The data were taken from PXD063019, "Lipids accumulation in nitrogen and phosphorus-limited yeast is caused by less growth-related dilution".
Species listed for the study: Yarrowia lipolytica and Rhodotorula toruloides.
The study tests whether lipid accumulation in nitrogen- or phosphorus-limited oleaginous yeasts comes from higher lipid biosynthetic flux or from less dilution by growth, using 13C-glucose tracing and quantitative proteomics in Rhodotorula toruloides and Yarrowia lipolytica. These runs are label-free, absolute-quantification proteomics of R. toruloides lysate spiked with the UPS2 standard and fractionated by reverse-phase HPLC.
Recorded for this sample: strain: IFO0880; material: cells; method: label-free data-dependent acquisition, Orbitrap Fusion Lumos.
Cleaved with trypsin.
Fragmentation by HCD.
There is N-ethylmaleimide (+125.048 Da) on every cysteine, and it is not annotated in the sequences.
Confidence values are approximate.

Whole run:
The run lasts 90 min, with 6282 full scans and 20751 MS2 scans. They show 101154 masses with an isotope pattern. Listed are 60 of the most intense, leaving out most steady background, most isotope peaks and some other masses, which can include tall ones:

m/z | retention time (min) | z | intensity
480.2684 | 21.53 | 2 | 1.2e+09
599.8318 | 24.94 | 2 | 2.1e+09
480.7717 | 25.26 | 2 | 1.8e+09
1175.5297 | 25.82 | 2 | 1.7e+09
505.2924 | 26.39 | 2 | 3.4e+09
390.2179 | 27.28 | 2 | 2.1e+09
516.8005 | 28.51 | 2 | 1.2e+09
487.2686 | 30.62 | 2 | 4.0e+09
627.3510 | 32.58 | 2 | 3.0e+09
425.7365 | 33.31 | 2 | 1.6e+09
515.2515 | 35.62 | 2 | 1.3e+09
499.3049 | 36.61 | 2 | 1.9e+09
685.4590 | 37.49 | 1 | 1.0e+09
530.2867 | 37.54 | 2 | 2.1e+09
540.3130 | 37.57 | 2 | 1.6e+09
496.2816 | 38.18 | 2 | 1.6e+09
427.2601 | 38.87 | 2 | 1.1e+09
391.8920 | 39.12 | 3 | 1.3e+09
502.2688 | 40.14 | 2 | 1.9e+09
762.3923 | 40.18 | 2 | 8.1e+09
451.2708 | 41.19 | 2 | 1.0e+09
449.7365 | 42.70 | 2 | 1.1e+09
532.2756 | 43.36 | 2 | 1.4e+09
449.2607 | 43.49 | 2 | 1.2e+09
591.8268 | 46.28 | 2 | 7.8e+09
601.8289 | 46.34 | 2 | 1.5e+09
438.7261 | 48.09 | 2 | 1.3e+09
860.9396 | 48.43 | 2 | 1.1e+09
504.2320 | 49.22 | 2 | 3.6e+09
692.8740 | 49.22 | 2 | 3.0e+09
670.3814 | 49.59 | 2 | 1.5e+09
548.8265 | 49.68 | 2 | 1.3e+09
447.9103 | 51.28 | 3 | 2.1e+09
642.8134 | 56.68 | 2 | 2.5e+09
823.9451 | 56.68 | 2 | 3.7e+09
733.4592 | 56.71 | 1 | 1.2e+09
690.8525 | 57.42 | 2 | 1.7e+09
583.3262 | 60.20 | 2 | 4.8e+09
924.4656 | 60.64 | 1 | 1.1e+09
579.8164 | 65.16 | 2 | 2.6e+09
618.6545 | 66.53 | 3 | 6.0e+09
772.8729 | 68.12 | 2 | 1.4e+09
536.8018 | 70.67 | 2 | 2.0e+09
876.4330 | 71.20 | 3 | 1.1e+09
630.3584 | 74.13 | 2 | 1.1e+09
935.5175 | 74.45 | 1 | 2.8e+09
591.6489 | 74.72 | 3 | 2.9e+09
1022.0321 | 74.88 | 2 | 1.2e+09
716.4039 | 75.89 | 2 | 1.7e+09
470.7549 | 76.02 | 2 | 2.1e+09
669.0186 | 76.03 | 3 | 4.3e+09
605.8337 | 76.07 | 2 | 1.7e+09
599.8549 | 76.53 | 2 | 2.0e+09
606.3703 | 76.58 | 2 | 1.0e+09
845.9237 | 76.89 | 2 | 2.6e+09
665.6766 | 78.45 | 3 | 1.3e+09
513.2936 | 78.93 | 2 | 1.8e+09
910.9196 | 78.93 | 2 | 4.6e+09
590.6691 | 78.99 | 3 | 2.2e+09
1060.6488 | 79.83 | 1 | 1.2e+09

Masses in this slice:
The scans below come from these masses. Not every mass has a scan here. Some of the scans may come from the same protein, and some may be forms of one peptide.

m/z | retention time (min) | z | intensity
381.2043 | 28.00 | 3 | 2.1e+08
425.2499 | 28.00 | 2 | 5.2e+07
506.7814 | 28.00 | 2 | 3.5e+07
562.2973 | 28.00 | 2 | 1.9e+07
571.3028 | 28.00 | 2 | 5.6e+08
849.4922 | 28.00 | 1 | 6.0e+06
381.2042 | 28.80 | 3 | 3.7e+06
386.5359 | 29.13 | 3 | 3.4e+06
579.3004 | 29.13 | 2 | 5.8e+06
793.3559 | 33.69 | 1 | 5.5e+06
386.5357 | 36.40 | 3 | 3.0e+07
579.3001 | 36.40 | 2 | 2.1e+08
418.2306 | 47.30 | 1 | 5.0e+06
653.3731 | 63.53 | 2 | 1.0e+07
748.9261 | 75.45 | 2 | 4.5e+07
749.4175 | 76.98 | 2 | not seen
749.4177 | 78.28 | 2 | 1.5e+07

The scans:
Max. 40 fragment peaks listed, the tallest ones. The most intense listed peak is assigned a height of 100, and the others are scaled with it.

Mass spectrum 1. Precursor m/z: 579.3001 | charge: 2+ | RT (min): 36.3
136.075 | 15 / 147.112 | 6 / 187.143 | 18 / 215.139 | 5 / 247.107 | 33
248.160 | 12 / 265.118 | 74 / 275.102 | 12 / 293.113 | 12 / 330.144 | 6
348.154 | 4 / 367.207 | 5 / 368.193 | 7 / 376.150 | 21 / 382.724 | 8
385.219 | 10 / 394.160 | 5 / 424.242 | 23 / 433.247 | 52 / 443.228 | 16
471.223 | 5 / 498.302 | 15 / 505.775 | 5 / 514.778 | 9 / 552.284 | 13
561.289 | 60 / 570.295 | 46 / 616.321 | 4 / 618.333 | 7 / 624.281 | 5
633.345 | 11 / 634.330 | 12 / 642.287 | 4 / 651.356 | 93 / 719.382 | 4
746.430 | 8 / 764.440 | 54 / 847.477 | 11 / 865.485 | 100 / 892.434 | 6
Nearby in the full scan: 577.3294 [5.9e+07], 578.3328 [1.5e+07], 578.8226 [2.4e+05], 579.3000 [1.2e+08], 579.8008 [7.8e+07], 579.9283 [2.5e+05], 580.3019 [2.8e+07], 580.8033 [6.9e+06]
Proposed sequence: EYTIH[+15.9949]LHTK
Match confidence: good, 90%
Fragment matches: 865.485 y7 | 651.356 y5 | 265.118 a2 | 764.440 y6 | 433.247 y7(2+) | 570.295 p-H2O(2+) | 424.242 y7-H2O(2+) | 376.150 b3-H2O | 187.143 int. TI-CO | 498.302 y4 | 136.075 Y immonium | 293.113 b2 | 634.330 y5-NH3 | 275.102 b2-H2O | 248.160 y2 | 847.477 y7-H2O | 633.345 y5-H2O | 385.219 y3 | 514.778 y8(2+) | 382.724 y6(2+) | 746.430 y6-H2O | 368.193 y3-NH3 | 892.434 b7-H2O | 147.112 y1 | 505.775 y8-H2O(2+) | 367.207 y3-H2O | 215.139 int. TI | 394.160 b3 | 642.287 b5-H2O

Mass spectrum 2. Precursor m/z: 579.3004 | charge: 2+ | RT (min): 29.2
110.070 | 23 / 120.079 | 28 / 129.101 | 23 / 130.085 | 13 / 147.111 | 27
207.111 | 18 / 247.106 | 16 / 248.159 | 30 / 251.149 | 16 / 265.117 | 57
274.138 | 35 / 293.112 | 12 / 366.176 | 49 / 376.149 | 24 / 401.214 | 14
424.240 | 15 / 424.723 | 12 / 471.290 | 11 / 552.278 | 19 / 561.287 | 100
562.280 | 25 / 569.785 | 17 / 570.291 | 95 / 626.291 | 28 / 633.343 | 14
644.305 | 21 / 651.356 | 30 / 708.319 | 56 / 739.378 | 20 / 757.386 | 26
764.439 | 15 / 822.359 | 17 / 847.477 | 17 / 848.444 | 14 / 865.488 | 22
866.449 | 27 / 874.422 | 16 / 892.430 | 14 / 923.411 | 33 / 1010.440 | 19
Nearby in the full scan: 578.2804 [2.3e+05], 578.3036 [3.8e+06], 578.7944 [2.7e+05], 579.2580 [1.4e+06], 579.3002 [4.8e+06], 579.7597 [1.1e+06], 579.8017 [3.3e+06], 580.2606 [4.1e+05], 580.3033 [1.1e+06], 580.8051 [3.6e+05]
Same precursor as scan 1, but 7 min earlier. A modification may sit on another residue here, which would move the fragments between the two sites. Recurring here: that scan's b2, y1, y2, y5, y6 and y7.
Proposed sequence: EYTIHLH[+15.9949]TK
Match confidence: good, 90%
Fragment matches: 570.291 p-H2O(2+) | 265.117 a2 | 651.356 y5 | 248.159 y2 | 626.291 b5-H2O | 147.111 y1 | 757.386 b6 | 376.149 b3-H2O | 129.101 y1-H2O | 110.070 H immonium | 865.488 y7 | 644.305 b5 | 739.378 b6-H2O | 847.477 y7-H2O | 251.149 int. IH | 764.439 y6 | 424.240 y7-H2O(2+) | 633.343 y5-H2O | 401.214 y3 | 892.430 b7-H2O | 130.085 y1-NH3 | 293.112 b2

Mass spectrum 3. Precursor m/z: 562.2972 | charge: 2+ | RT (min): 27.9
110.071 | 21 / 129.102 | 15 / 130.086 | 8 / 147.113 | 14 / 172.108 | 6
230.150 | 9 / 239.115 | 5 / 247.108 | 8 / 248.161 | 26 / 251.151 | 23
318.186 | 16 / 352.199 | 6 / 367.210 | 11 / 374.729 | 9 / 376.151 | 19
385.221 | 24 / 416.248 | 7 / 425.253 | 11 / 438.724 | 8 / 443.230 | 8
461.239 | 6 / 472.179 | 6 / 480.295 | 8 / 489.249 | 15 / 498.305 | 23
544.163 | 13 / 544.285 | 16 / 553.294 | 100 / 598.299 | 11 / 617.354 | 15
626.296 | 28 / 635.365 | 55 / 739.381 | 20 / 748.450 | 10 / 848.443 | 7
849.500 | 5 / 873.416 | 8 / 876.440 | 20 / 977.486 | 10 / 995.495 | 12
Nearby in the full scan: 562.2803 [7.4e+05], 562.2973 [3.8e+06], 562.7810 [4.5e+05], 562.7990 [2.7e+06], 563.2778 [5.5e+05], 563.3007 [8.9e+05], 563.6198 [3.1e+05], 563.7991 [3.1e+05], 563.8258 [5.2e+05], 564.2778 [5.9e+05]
Compared with scan 1, the neutral mass is about 34.01 Da lighter. Recurring here: scan 1's y1, y2, y3 and y4.
Proposed sequence: [-18.0106]-EYTIHLHTK
Match confidence: fair, 75%
Other possibilities: another sequence or form [speculative, 25%]
Fragment matches: 553.294 p-H2O(2+) | 635.365 y5 | 626.296 b5 | 248.161 y2 | 385.221 y3 | 498.305 y4 | 251.151 int. IH | 110.071 H immonium | 876.440 b7 | 739.381 b6 | 376.151 b3 | 318.186 y5(2+) | 617.354 y5-H2O | 489.249 b8(2+) | 129.102 y1-H2O | 147.113 y1 | 367.210 y3-H2O | 425.253 y7(2+) | 598.299 a5 | 977.486 b8 | 748.450 y6 | 230.150 y2-H2O | 374.729 y6(2+) | 480.295 y4-H2O | 247.108 a2 | 130.086 y1-NH3 | 438.724 b7(2+) | 848.443 a7 | 416.248 y7-H2O(2+) | 352.199 int. TIH | 849.500 y7 | 239.115 int. HT

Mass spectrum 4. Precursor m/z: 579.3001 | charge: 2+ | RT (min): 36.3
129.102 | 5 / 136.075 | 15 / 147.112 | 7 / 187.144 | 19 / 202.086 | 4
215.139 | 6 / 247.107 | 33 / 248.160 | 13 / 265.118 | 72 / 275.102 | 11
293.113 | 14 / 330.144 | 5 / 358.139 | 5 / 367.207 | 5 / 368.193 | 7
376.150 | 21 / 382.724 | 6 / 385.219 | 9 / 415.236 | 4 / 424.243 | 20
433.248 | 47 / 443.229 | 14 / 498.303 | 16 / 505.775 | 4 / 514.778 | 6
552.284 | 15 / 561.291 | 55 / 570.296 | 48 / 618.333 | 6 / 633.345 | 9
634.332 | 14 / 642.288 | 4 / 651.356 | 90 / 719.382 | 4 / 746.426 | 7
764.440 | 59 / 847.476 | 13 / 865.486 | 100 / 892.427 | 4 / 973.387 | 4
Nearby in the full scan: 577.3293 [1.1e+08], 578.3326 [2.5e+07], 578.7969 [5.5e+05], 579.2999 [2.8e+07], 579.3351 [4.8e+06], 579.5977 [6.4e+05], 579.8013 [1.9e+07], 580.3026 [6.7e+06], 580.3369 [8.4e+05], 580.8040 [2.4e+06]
Same precursor as scan 1 and at about the same time. Shared peaks include scan 1's y3, y4, y5, y6, y6(2+), y7, y7(2+) and y8(2+).
Proposed sequence: EYTIH[+15.9949]LHTK
Match confidence: good, 90%
Fragment matches: 865.486 y7 | 651.356 y5 | 265.118 a2 | 764.440 y6 | 570.296 p-H2O(2+) | 433.248 y7(2+) | 376.150 b3-H2O | 424.243 y7-H2O(2+) | 187.144 int. TI-CO | 498.303 y4 | 136.075 Y immonium | 634.332 y5-NH3 | 293.113 b2 | 248.160 y2 | 847.476 y7-H2O | 275.102 b2-H2O | 385.219 y3 | 633.345 y5-H2O | 368.193 y3-NH3 | 746.426 y6-H2O | 147.112 y1 | 382.724 y6(2+) | 215.139 int. TI | 514.778 y8(2+) | 367.207 y3-H2O | 129.102 y1-H2O | 505.775 y8-H2O(2+) | 642.288 b5-H2O | 892.427 b7-H2O

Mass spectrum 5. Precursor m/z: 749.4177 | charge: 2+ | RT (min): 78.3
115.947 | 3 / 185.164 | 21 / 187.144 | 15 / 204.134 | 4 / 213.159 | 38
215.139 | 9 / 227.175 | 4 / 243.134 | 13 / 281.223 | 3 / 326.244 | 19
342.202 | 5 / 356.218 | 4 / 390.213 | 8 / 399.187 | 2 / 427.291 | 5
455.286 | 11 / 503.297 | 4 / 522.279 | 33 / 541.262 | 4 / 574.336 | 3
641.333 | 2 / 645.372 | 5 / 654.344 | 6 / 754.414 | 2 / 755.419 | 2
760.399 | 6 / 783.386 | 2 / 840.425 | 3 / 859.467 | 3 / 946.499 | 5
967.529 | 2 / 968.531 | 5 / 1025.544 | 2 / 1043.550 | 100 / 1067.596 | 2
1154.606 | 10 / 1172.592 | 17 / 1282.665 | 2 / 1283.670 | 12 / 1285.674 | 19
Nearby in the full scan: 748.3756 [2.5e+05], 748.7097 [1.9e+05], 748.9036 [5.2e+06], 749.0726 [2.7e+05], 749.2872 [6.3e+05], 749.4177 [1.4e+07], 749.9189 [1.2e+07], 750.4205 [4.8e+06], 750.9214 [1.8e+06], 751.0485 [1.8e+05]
Proposed sequence: VLLEPSVN[+0.9840]AAIWGK
Match confidence: firm, 99%
Fragment matches: 1043.550 y10 | 213.159 b2 | 522.279 y10(2+) | 185.164 a2 | 326.244 b3 | 1285.674 y12 | 1172.592 y11 | 243.134 int. LE | 455.286 b4 | 215.139 int. LE-CO | 390.213 y3 | 760.399 y7 | 946.499 y9 | 427.291 a4 | 645.372 y6 | 503.297 y4 | 356.218 int. LLE | 541.262 int. PSVN[+0.9840]AA | 227.175 int. LL | 204.134 y2 | 859.467 y8 | 574.336 y5 | 399.187 int. PSVN[+0.9840] | 1025.544 y10-H2O

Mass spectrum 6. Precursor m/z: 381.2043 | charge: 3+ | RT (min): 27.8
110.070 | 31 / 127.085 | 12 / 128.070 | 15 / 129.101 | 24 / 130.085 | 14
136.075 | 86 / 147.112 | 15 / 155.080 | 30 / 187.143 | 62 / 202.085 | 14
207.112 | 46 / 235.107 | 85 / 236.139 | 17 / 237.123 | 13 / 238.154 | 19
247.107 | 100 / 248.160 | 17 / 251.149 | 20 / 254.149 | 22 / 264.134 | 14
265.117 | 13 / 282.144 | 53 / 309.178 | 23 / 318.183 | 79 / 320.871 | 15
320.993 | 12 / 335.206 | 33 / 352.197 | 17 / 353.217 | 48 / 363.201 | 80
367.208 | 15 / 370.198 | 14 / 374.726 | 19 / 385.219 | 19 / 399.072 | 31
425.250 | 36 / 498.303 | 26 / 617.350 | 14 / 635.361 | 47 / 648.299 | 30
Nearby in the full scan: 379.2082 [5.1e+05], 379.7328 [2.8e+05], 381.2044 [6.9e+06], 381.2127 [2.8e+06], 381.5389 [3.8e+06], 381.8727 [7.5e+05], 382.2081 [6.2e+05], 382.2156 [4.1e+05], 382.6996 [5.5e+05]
Relative to scan 1, this peptide measures about 15.99 Da lighter. Recurring here: that scan's y1, y2, y3 and y4. Moved by the same mass, divided by the ion's charge: that scan's y5 to 635.361, y6(2+) to 374.726, y7(2+) to 425.250.
Proposed sequence: EYTIHLHTK
Match confidence: firm, 99%
Fragment matches: 136.075 Y immonium | 318.183 y5(2+) | 635.361 y5 | 425.250 y7(2+) | 110.070 H immonium | 498.303 y4 | 129.101 y1-H2O | 309.178 y5-H2O(2+) | 385.219 y3 | 374.726 y6(2+) | 352.197 int. TIH | 248.160 y2 | 147.112 y1 | 367.208 y3-H2O | 130.085 y1-NH3 | 617.350 y5-H2O | 265.117 a2

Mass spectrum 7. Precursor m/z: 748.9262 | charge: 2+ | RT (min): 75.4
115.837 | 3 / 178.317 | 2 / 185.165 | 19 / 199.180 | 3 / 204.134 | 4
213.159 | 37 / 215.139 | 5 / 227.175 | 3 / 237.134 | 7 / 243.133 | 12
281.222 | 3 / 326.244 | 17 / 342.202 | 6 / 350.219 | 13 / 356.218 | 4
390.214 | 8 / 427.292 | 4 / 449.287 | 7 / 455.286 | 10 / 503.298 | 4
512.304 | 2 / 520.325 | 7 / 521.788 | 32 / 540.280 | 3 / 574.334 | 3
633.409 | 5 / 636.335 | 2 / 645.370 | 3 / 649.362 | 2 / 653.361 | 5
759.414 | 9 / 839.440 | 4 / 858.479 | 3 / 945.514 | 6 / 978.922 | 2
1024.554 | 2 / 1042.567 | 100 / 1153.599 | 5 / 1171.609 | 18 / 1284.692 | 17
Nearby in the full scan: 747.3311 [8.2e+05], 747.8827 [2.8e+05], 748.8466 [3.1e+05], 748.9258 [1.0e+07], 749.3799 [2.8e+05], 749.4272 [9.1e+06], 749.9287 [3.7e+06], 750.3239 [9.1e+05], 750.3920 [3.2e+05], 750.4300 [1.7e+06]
Compared with scan 5, this peptide measures about 0.98 Da lighter. Recurring here: that scan's b2, b3, b4, y2, y3, y4, y5 and y6. Shifted by that mass, divided by the ion's charge: scan 5's y7 to 759.414, y8 to 858.479, y9 to 945.514, y10 to 1042.567, y10(2+) to 521.788.
Proposed sequence: VLLEPSVNAAIWGK
Match confidence: firm, 99%
Fragment matches: 1042.567 y10 | 213.159 b2 | 521.788 y10(2+) | 185.165 a2 | 1171.609 y11 | 326.244 b3 | 1284.692 y12 | 243.133 int. LE | 455.286 b4 | 759.414 y7 | 390.214 y3 | 945.514 y9 | 215.139 int. LE-CO | 1153.599 y11-H2O | 427.292 a4 | 356.218 int. LLE | 204.134 y2 | 503.298 y4 | 858.479 y8 | 227.175 int. LL | 540.280 int. PSVNAA | 645.370 y6 | 574.334 y5 | 199.180 int. LL-CO | 1024.554 y10-H2O

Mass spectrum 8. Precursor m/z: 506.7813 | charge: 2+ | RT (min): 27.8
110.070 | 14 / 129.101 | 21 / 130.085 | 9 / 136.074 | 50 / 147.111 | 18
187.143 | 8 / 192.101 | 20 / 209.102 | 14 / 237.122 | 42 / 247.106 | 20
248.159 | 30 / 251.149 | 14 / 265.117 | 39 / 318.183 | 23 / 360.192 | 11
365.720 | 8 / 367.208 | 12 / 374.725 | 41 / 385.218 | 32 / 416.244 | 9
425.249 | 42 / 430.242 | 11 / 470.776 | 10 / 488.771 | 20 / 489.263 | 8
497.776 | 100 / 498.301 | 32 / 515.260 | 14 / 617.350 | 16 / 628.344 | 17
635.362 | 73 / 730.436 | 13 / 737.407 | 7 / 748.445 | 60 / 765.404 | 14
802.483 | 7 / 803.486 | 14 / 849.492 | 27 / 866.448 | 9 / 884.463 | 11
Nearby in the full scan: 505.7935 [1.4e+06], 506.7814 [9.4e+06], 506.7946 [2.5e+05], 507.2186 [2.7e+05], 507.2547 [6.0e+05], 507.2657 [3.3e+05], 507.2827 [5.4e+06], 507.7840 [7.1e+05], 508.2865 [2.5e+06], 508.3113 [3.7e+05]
Relative to scan 6, the neutral mass is about 129.04 Da lighter. The two peak together, so the shorter may have broken off the longer in the ion source. Recurring here: scan 6's y1, y2, y3, y4, y5, y5(2+), y6(2+) and y7(2+).
Proposed sequence: YTIHLHTK
Match confidence: firm, 99%
Fragment matches: 497.776 p-H2O(2+) | 635.362 y5 | 748.445 y6 | 136.074 Y immonium | 237.122 a2 | 425.249 y7(2+) | 374.725 y6(2+) | 265.117 b2 | 385.218 y3 | 498.301 y4 | 248.159 y2 | 849.492 y7 | 318.183 y5(2+) | 129.101 y1-H2O | 247.106 b2-H2O | 147.111 y1 | 628.344 b5 | 617.350 y5-H2O | 515.260 b4 | 765.404 b6 | 251.149 int. IH | 110.070 H immonium | 730.436 y6-H2O | 367.208 y3-H2O | 360.192 b3-H2O | 866.448 b7 | 130.085 y1-NH3 | 416.244 y7-H2O(2+) | 365.720 y6-H2O(2+) | 737.407 a6

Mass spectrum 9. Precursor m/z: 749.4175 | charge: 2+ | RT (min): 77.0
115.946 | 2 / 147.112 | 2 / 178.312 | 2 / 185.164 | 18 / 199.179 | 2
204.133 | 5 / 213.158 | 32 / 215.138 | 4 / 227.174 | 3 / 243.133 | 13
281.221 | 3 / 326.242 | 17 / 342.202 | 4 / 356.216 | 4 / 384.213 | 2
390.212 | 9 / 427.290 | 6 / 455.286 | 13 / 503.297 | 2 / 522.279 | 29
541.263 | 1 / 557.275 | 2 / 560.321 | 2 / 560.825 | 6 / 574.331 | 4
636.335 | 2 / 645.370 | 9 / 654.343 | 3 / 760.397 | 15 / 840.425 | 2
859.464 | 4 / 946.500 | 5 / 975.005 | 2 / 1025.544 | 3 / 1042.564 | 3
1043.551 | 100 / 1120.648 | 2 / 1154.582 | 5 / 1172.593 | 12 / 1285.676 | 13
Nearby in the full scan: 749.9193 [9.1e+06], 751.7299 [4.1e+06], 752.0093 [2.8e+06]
The same precursor as scan 5. Recurring here: that scan's y6, y7, y8, y9, y10, y10(2+), y11 and y12.
Proposed sequence: VLLEPSVN[+0.9840]AAIWGK
Match confidence: firm, 99%
Fragment matches: 1043.551 y10 | 213.158 b2 | 522.279 y10(2+) | 185.164 a2 | 326.242 b3 | 760.397 y7 | 1285.676 y12 | 243.133 int. LE | 455.286 b4 | 1172.593 y11 | 645.370 y6 | 390.212 y3 | 427.290 a4 | 1154.582 y11-H2O | 204.133 y2 | 946.500 y9 | 859.464 y8 | 356.216 int. LLE | 215.138 int. LE-CO | 574.331 y5 | 1025.544 y10-H2O | 227.174 int. LL | 503.297 y4 | 199.179 int. LL-CO | 147.112 y1 | 541.263 int. PSVN[+0.9840]AA

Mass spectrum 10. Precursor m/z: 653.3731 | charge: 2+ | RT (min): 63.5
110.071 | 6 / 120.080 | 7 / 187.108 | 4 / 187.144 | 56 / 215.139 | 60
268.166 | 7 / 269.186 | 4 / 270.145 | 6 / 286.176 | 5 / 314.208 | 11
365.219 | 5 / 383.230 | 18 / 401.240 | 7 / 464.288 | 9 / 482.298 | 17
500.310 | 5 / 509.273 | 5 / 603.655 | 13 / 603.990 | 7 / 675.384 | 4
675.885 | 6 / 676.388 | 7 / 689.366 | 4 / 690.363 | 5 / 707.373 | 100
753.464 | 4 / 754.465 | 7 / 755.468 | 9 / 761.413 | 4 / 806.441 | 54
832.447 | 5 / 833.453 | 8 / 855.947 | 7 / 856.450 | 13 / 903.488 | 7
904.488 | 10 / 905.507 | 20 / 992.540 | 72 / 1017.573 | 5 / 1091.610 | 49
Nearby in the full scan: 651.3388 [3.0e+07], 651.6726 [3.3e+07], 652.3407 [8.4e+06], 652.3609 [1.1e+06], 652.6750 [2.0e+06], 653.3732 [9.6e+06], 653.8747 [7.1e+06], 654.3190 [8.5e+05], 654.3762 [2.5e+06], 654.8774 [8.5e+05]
Proposed sequence: TLVSVVPTTNFK
Match confidence: firm, 99%
Fragment matches: 707.373 y6 | 992.540 y9 | 215.139 b2 | 187.144 a2 | 806.441 y7 | 1091.610 y10 | 905.507 y8 | 383.230 b4-H2O | 482.298 b5-H2O | 314.208 b3 | 268.166 int. VSV-H2O | 401.240 b4 | 120.080 F immonium | 500.310 b5 | 286.176 int. VSV | 509.273 y4 | 187.108 int. VS | 689.366 y6-H2O

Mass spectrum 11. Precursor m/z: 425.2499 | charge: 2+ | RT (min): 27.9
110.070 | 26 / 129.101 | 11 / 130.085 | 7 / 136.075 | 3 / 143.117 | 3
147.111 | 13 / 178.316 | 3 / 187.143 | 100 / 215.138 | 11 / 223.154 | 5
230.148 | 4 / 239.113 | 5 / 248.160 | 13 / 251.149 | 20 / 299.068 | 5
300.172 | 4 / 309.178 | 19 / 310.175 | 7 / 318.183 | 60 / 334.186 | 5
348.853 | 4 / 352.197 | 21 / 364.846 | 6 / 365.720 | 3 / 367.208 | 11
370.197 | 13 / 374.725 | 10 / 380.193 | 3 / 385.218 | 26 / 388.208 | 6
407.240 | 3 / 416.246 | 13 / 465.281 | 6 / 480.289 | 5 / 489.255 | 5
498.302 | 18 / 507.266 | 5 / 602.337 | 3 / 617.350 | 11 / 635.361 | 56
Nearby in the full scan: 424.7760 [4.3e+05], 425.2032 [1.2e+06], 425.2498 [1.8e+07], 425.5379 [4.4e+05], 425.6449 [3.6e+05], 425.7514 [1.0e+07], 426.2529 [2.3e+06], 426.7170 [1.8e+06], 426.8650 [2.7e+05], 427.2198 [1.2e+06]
Relative to scan 8, the neutral mass is about 163.06 Da lighter. The two peak together, so the shorter may have broken off the longer in the ion source. The peaks in common include that scan's y1, y2, y3, y4, y5, y5(2+) and y6(2+). Moved by the same mass: scan 8's b4 to 352.197 (b3 here), b5 to 465.281 (b4 here), b6 to 602.337 (b5 here).
Proposed sequence: TIHLHTK
Match confidence: firm, 99%
Fragment matches: 187.143 a2 | 318.183 y5(2+) | 635.361 y5 | 110.070 H immonium | 385.218 y3 | 352.197 b3 | 251.149 int. IH | 309.178 y5-H2O(2+) | 498.302 y4 | 147.111 y1 | 416.246 p-H2O(2+) | 248.160 y2 | 367.208 y3-H2O | 617.350 y5-H2O | 215.138 b2 | 129.101 y1-H2O | 374.725 y6(2+) | 130.085 y1-NH3 | 388.208 int. HLH | 465.281 b4 | 223.154 int. IH-CO | 334.186 b3-H2O | 480.289 y4-H2O | 489.255 int. HLHT | 239.113 int. HT | 230.148 y2-H2O | 365.720 y6-H2O(2+) | 602.337 b5

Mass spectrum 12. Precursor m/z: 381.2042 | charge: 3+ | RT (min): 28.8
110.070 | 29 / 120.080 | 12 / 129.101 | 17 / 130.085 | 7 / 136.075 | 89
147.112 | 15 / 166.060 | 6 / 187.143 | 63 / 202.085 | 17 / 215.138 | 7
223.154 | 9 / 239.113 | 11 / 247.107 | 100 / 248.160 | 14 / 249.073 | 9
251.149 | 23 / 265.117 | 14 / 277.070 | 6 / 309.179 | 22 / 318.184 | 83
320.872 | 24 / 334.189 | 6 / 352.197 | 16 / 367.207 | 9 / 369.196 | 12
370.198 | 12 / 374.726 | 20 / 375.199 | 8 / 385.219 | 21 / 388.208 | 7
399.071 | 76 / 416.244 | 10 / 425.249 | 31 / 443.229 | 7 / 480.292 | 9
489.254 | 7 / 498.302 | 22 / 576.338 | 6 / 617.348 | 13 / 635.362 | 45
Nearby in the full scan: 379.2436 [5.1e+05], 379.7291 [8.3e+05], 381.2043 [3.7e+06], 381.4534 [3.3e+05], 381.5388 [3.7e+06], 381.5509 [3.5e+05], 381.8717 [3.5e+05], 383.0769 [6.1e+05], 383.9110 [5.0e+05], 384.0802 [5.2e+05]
Same precursor as scan 6. Shared peaks include that scan's y1, y2, y3, y4, y5, y5(2+), y6(2+) and y7(2+).
Proposed sequence: EYTIHLHTK
Match confidence: firm, 99%
Fragment matches: 136.075 Y immonium | 318.184 y5(2+) | 187.143 int. TI-CO | 635.362 y5 | 425.249 y7(2+) | 110.070 H immonium | 251.149 int. IH | 309.179 y5-H2O(2+) | 498.302 y4 | 385.219 y3 | 374.726 y6(2+) | 129.101 y1-H2O | 352.197 int. TIH | 147.112 y1 | 265.117 a2 | 248.160 y2 | 617.348 y5-H2O | 239.113 int. HT | 416.244 y7-H2O(2+) | 367.207 y3-H2O | 223.154 int. IH-CO | 480.292 y4-H2O | 375.199 p-H2O(3+) | 130.085 y1-NH3 | 388.208 int. HLH | 489.254 int. HLHT | 215.138 int. TI | 334.189 int. TIH-H2O

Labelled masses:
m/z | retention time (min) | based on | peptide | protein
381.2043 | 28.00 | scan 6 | EYTIHLHTK | BY PROTMAP: gi|472586916|gb|EMS24415.1| large subunit ribosomal protein L31e [Rhodosporidium toruloides NP11] gi|647394905|emb|CDR36140.1| RHTO0S01e15148g1_1 [Rhodosporidium toruloides] (A0A0K3C8A6)
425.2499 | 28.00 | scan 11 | TIHLHTK | BY PROTMAP: gi|472586916|gb|EMS24415.1| large subunit ribosomal protein L31e [Rhodosporidium toruloides NP11] gi|647394905|emb|CDR36140.1| RHTO0S01e15148g1_1 [Rhodosporidium toruloides] (A0A0K3C8A6)
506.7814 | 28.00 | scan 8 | YTIHLHTK | BY PROTMAP: gi|472586916|gb|EMS24415.1| large subunit ribosomal protein L31e [Rhodosporidium toruloides NP11] gi|647394905|emb|CDR36140.1| RHTO0S01e15148g1_1 [Rhodosporidium toruloides] (A0A0K3C8A6)
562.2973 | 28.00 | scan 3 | [-18.0106]-EYTIHLHTK (uncertain) | BY PROTMAP: gi|472586916|gb|EMS24415.1| large subunit ribosomal protein L31e [Rhodosporidium toruloides NP11] gi|647394905|emb|CDR36140.1| RHTO0S01e15148g1_1 [Rhodosporidium toruloides] (A0A0K3C8A6), if the peptide is right
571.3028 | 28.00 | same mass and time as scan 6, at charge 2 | EYTIHLHTK | BY PROTMAP: gi|472586916|gb|EMS24415.1| large subunit ribosomal protein L31e [Rhodosporidium toruloides NP11] gi|647394905|emb|CDR36140.1| RHTO0S01e15148g1_1 [Rhodosporidium toruloides] (A0A0K3C8A6)
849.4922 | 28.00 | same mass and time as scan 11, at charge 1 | TIHLHTK | BY PROTMAP: gi|472586916|gb|EMS24415.1| large subunit ribosomal protein L31e [Rhodosporidium toruloides NP11] gi|647394905|emb|CDR36140.1| RHTO0S01e15148g1_1 [Rhodosporidium toruloides] (A0A0K3C8A6)
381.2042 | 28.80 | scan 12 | EYTIHLHTK | BY PROTMAP: gi|472586916|gb|EMS24415.1| large subunit ribosomal protein L31e [Rhodosporidium toruloides NP11] gi|647394905|emb|CDR36140.1| RHTO0S01e15148g1_1 [Rhodosporidium toruloides] (A0A0K3C8A6)
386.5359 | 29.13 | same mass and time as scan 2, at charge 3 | EYTIHLH[+15.9949]TK | BY PROTMAP: gi|472586916|gb|EMS24415.1| large subunit ribosomal protein L31e [Rhodosporidium toruloides NP11] gi|647394905|emb|CDR36140.1| RHTO0S01e15148g1_1 [Rhodosporidium toruloides] (A0A0K3C8A6)
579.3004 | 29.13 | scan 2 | EYTIHLH[+15.9949]TK | BY PROTMAP: gi|472586916|gb|EMS24415.1| large subunit ribosomal protein L31e [Rhodosporidium toruloides NP11] gi|647394905|emb|CDR36140.1| RHTO0S01e15148g1_1 [Rhodosporidium toruloides] (A0A0K3C8A6)
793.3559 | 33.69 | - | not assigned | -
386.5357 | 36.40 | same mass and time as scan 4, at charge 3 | EYTIH[+15.9949]LHTK | BY PROTMAP: gi|472586916|gb|EMS24415.1| large subunit ribosomal protein L31e [Rhodosporidium toruloides NP11] gi|647394905|emb|CDR36140.1| RHTO0S01e15148g1_1 [Rhodosporidium toruloides] (A0A0K3C8A6)
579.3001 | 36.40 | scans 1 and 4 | EYTIH[+15.9949]LHTK | BY PROTMAP: gi|472586916|gb|EMS24415.1| large subunit ribosomal protein L31e [Rhodosporidium toruloides NP11] gi|647394905|emb|CDR36140.1| RHTO0S01e15148g1_1 [Rhodosporidium toruloides] (A0A0K3C8A6)
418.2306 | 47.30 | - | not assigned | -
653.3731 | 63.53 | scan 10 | TLVSVVPTTNFK | BY PROTMAP: gi|472586916|gb|EMS24415.1| large subunit ribosomal protein L31e [Rhodosporidium toruloides NP11] gi|647394905|emb|CDR36140.1| RHTO0S01e15148g1_1 [Rhodosporidium toruloides] (A0A0K3C8A6)
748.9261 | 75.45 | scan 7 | VLLEPSVNAAIWGK | BY PROTMAP: gi|472586916|gb|EMS24415.1| large subunit ribosomal protein L31e [Rhodosporidium toruloides NP11] gi|647394905|emb|CDR36140.1| RHTO0S01e15148g1_1 [Rhodosporidium toruloides] (A0A0K3C8A6)
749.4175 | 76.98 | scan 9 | VLLEPSVN[+0.9840]AAIWGK | BY PROTMAP: gi|472586916|gb|EMS24415.1| large subunit ribosomal protein L31e [Rhodosporidium toruloides NP11] gi|647394905|emb|CDR36140.1| RHTO0S01e15148g1_1 [Rhodosporidium toruloides] (A0A0K3C8A6)
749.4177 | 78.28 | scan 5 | VLLEPSVN[+0.9840]AAIWGK | BY PROTMAP: gi|472586916|gb|EMS24415.1| large subunit ribosomal protein L31e [Rhodosporidium toruloides NP11] gi|647394905|emb|CDR36140.1| RHTO0S01e15148g1_1 [Rhodosporidium toruloides] (A0A0K3C8A6)

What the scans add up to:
- Scans 1, 2, 4, 5, 6, 7, 8, 9, 10, 11 and 12: 5 peptides of BY PROTMAP: gi|472586916|gb|EMS24415.1| large subunit ribosomal protein L31e [Rhodosporidium toruloides NP11] gi|647394905|emb|CDR36140.1| RHTO0S01e15148g1_1 [Rhodosporidium toruloides] (FGENESH: predicted gene_1.698, A0A0K3C8A6). These scans cover residues 23-31, 61-74 and 105-116 of its 127 residues. Scan 3 may belong here too.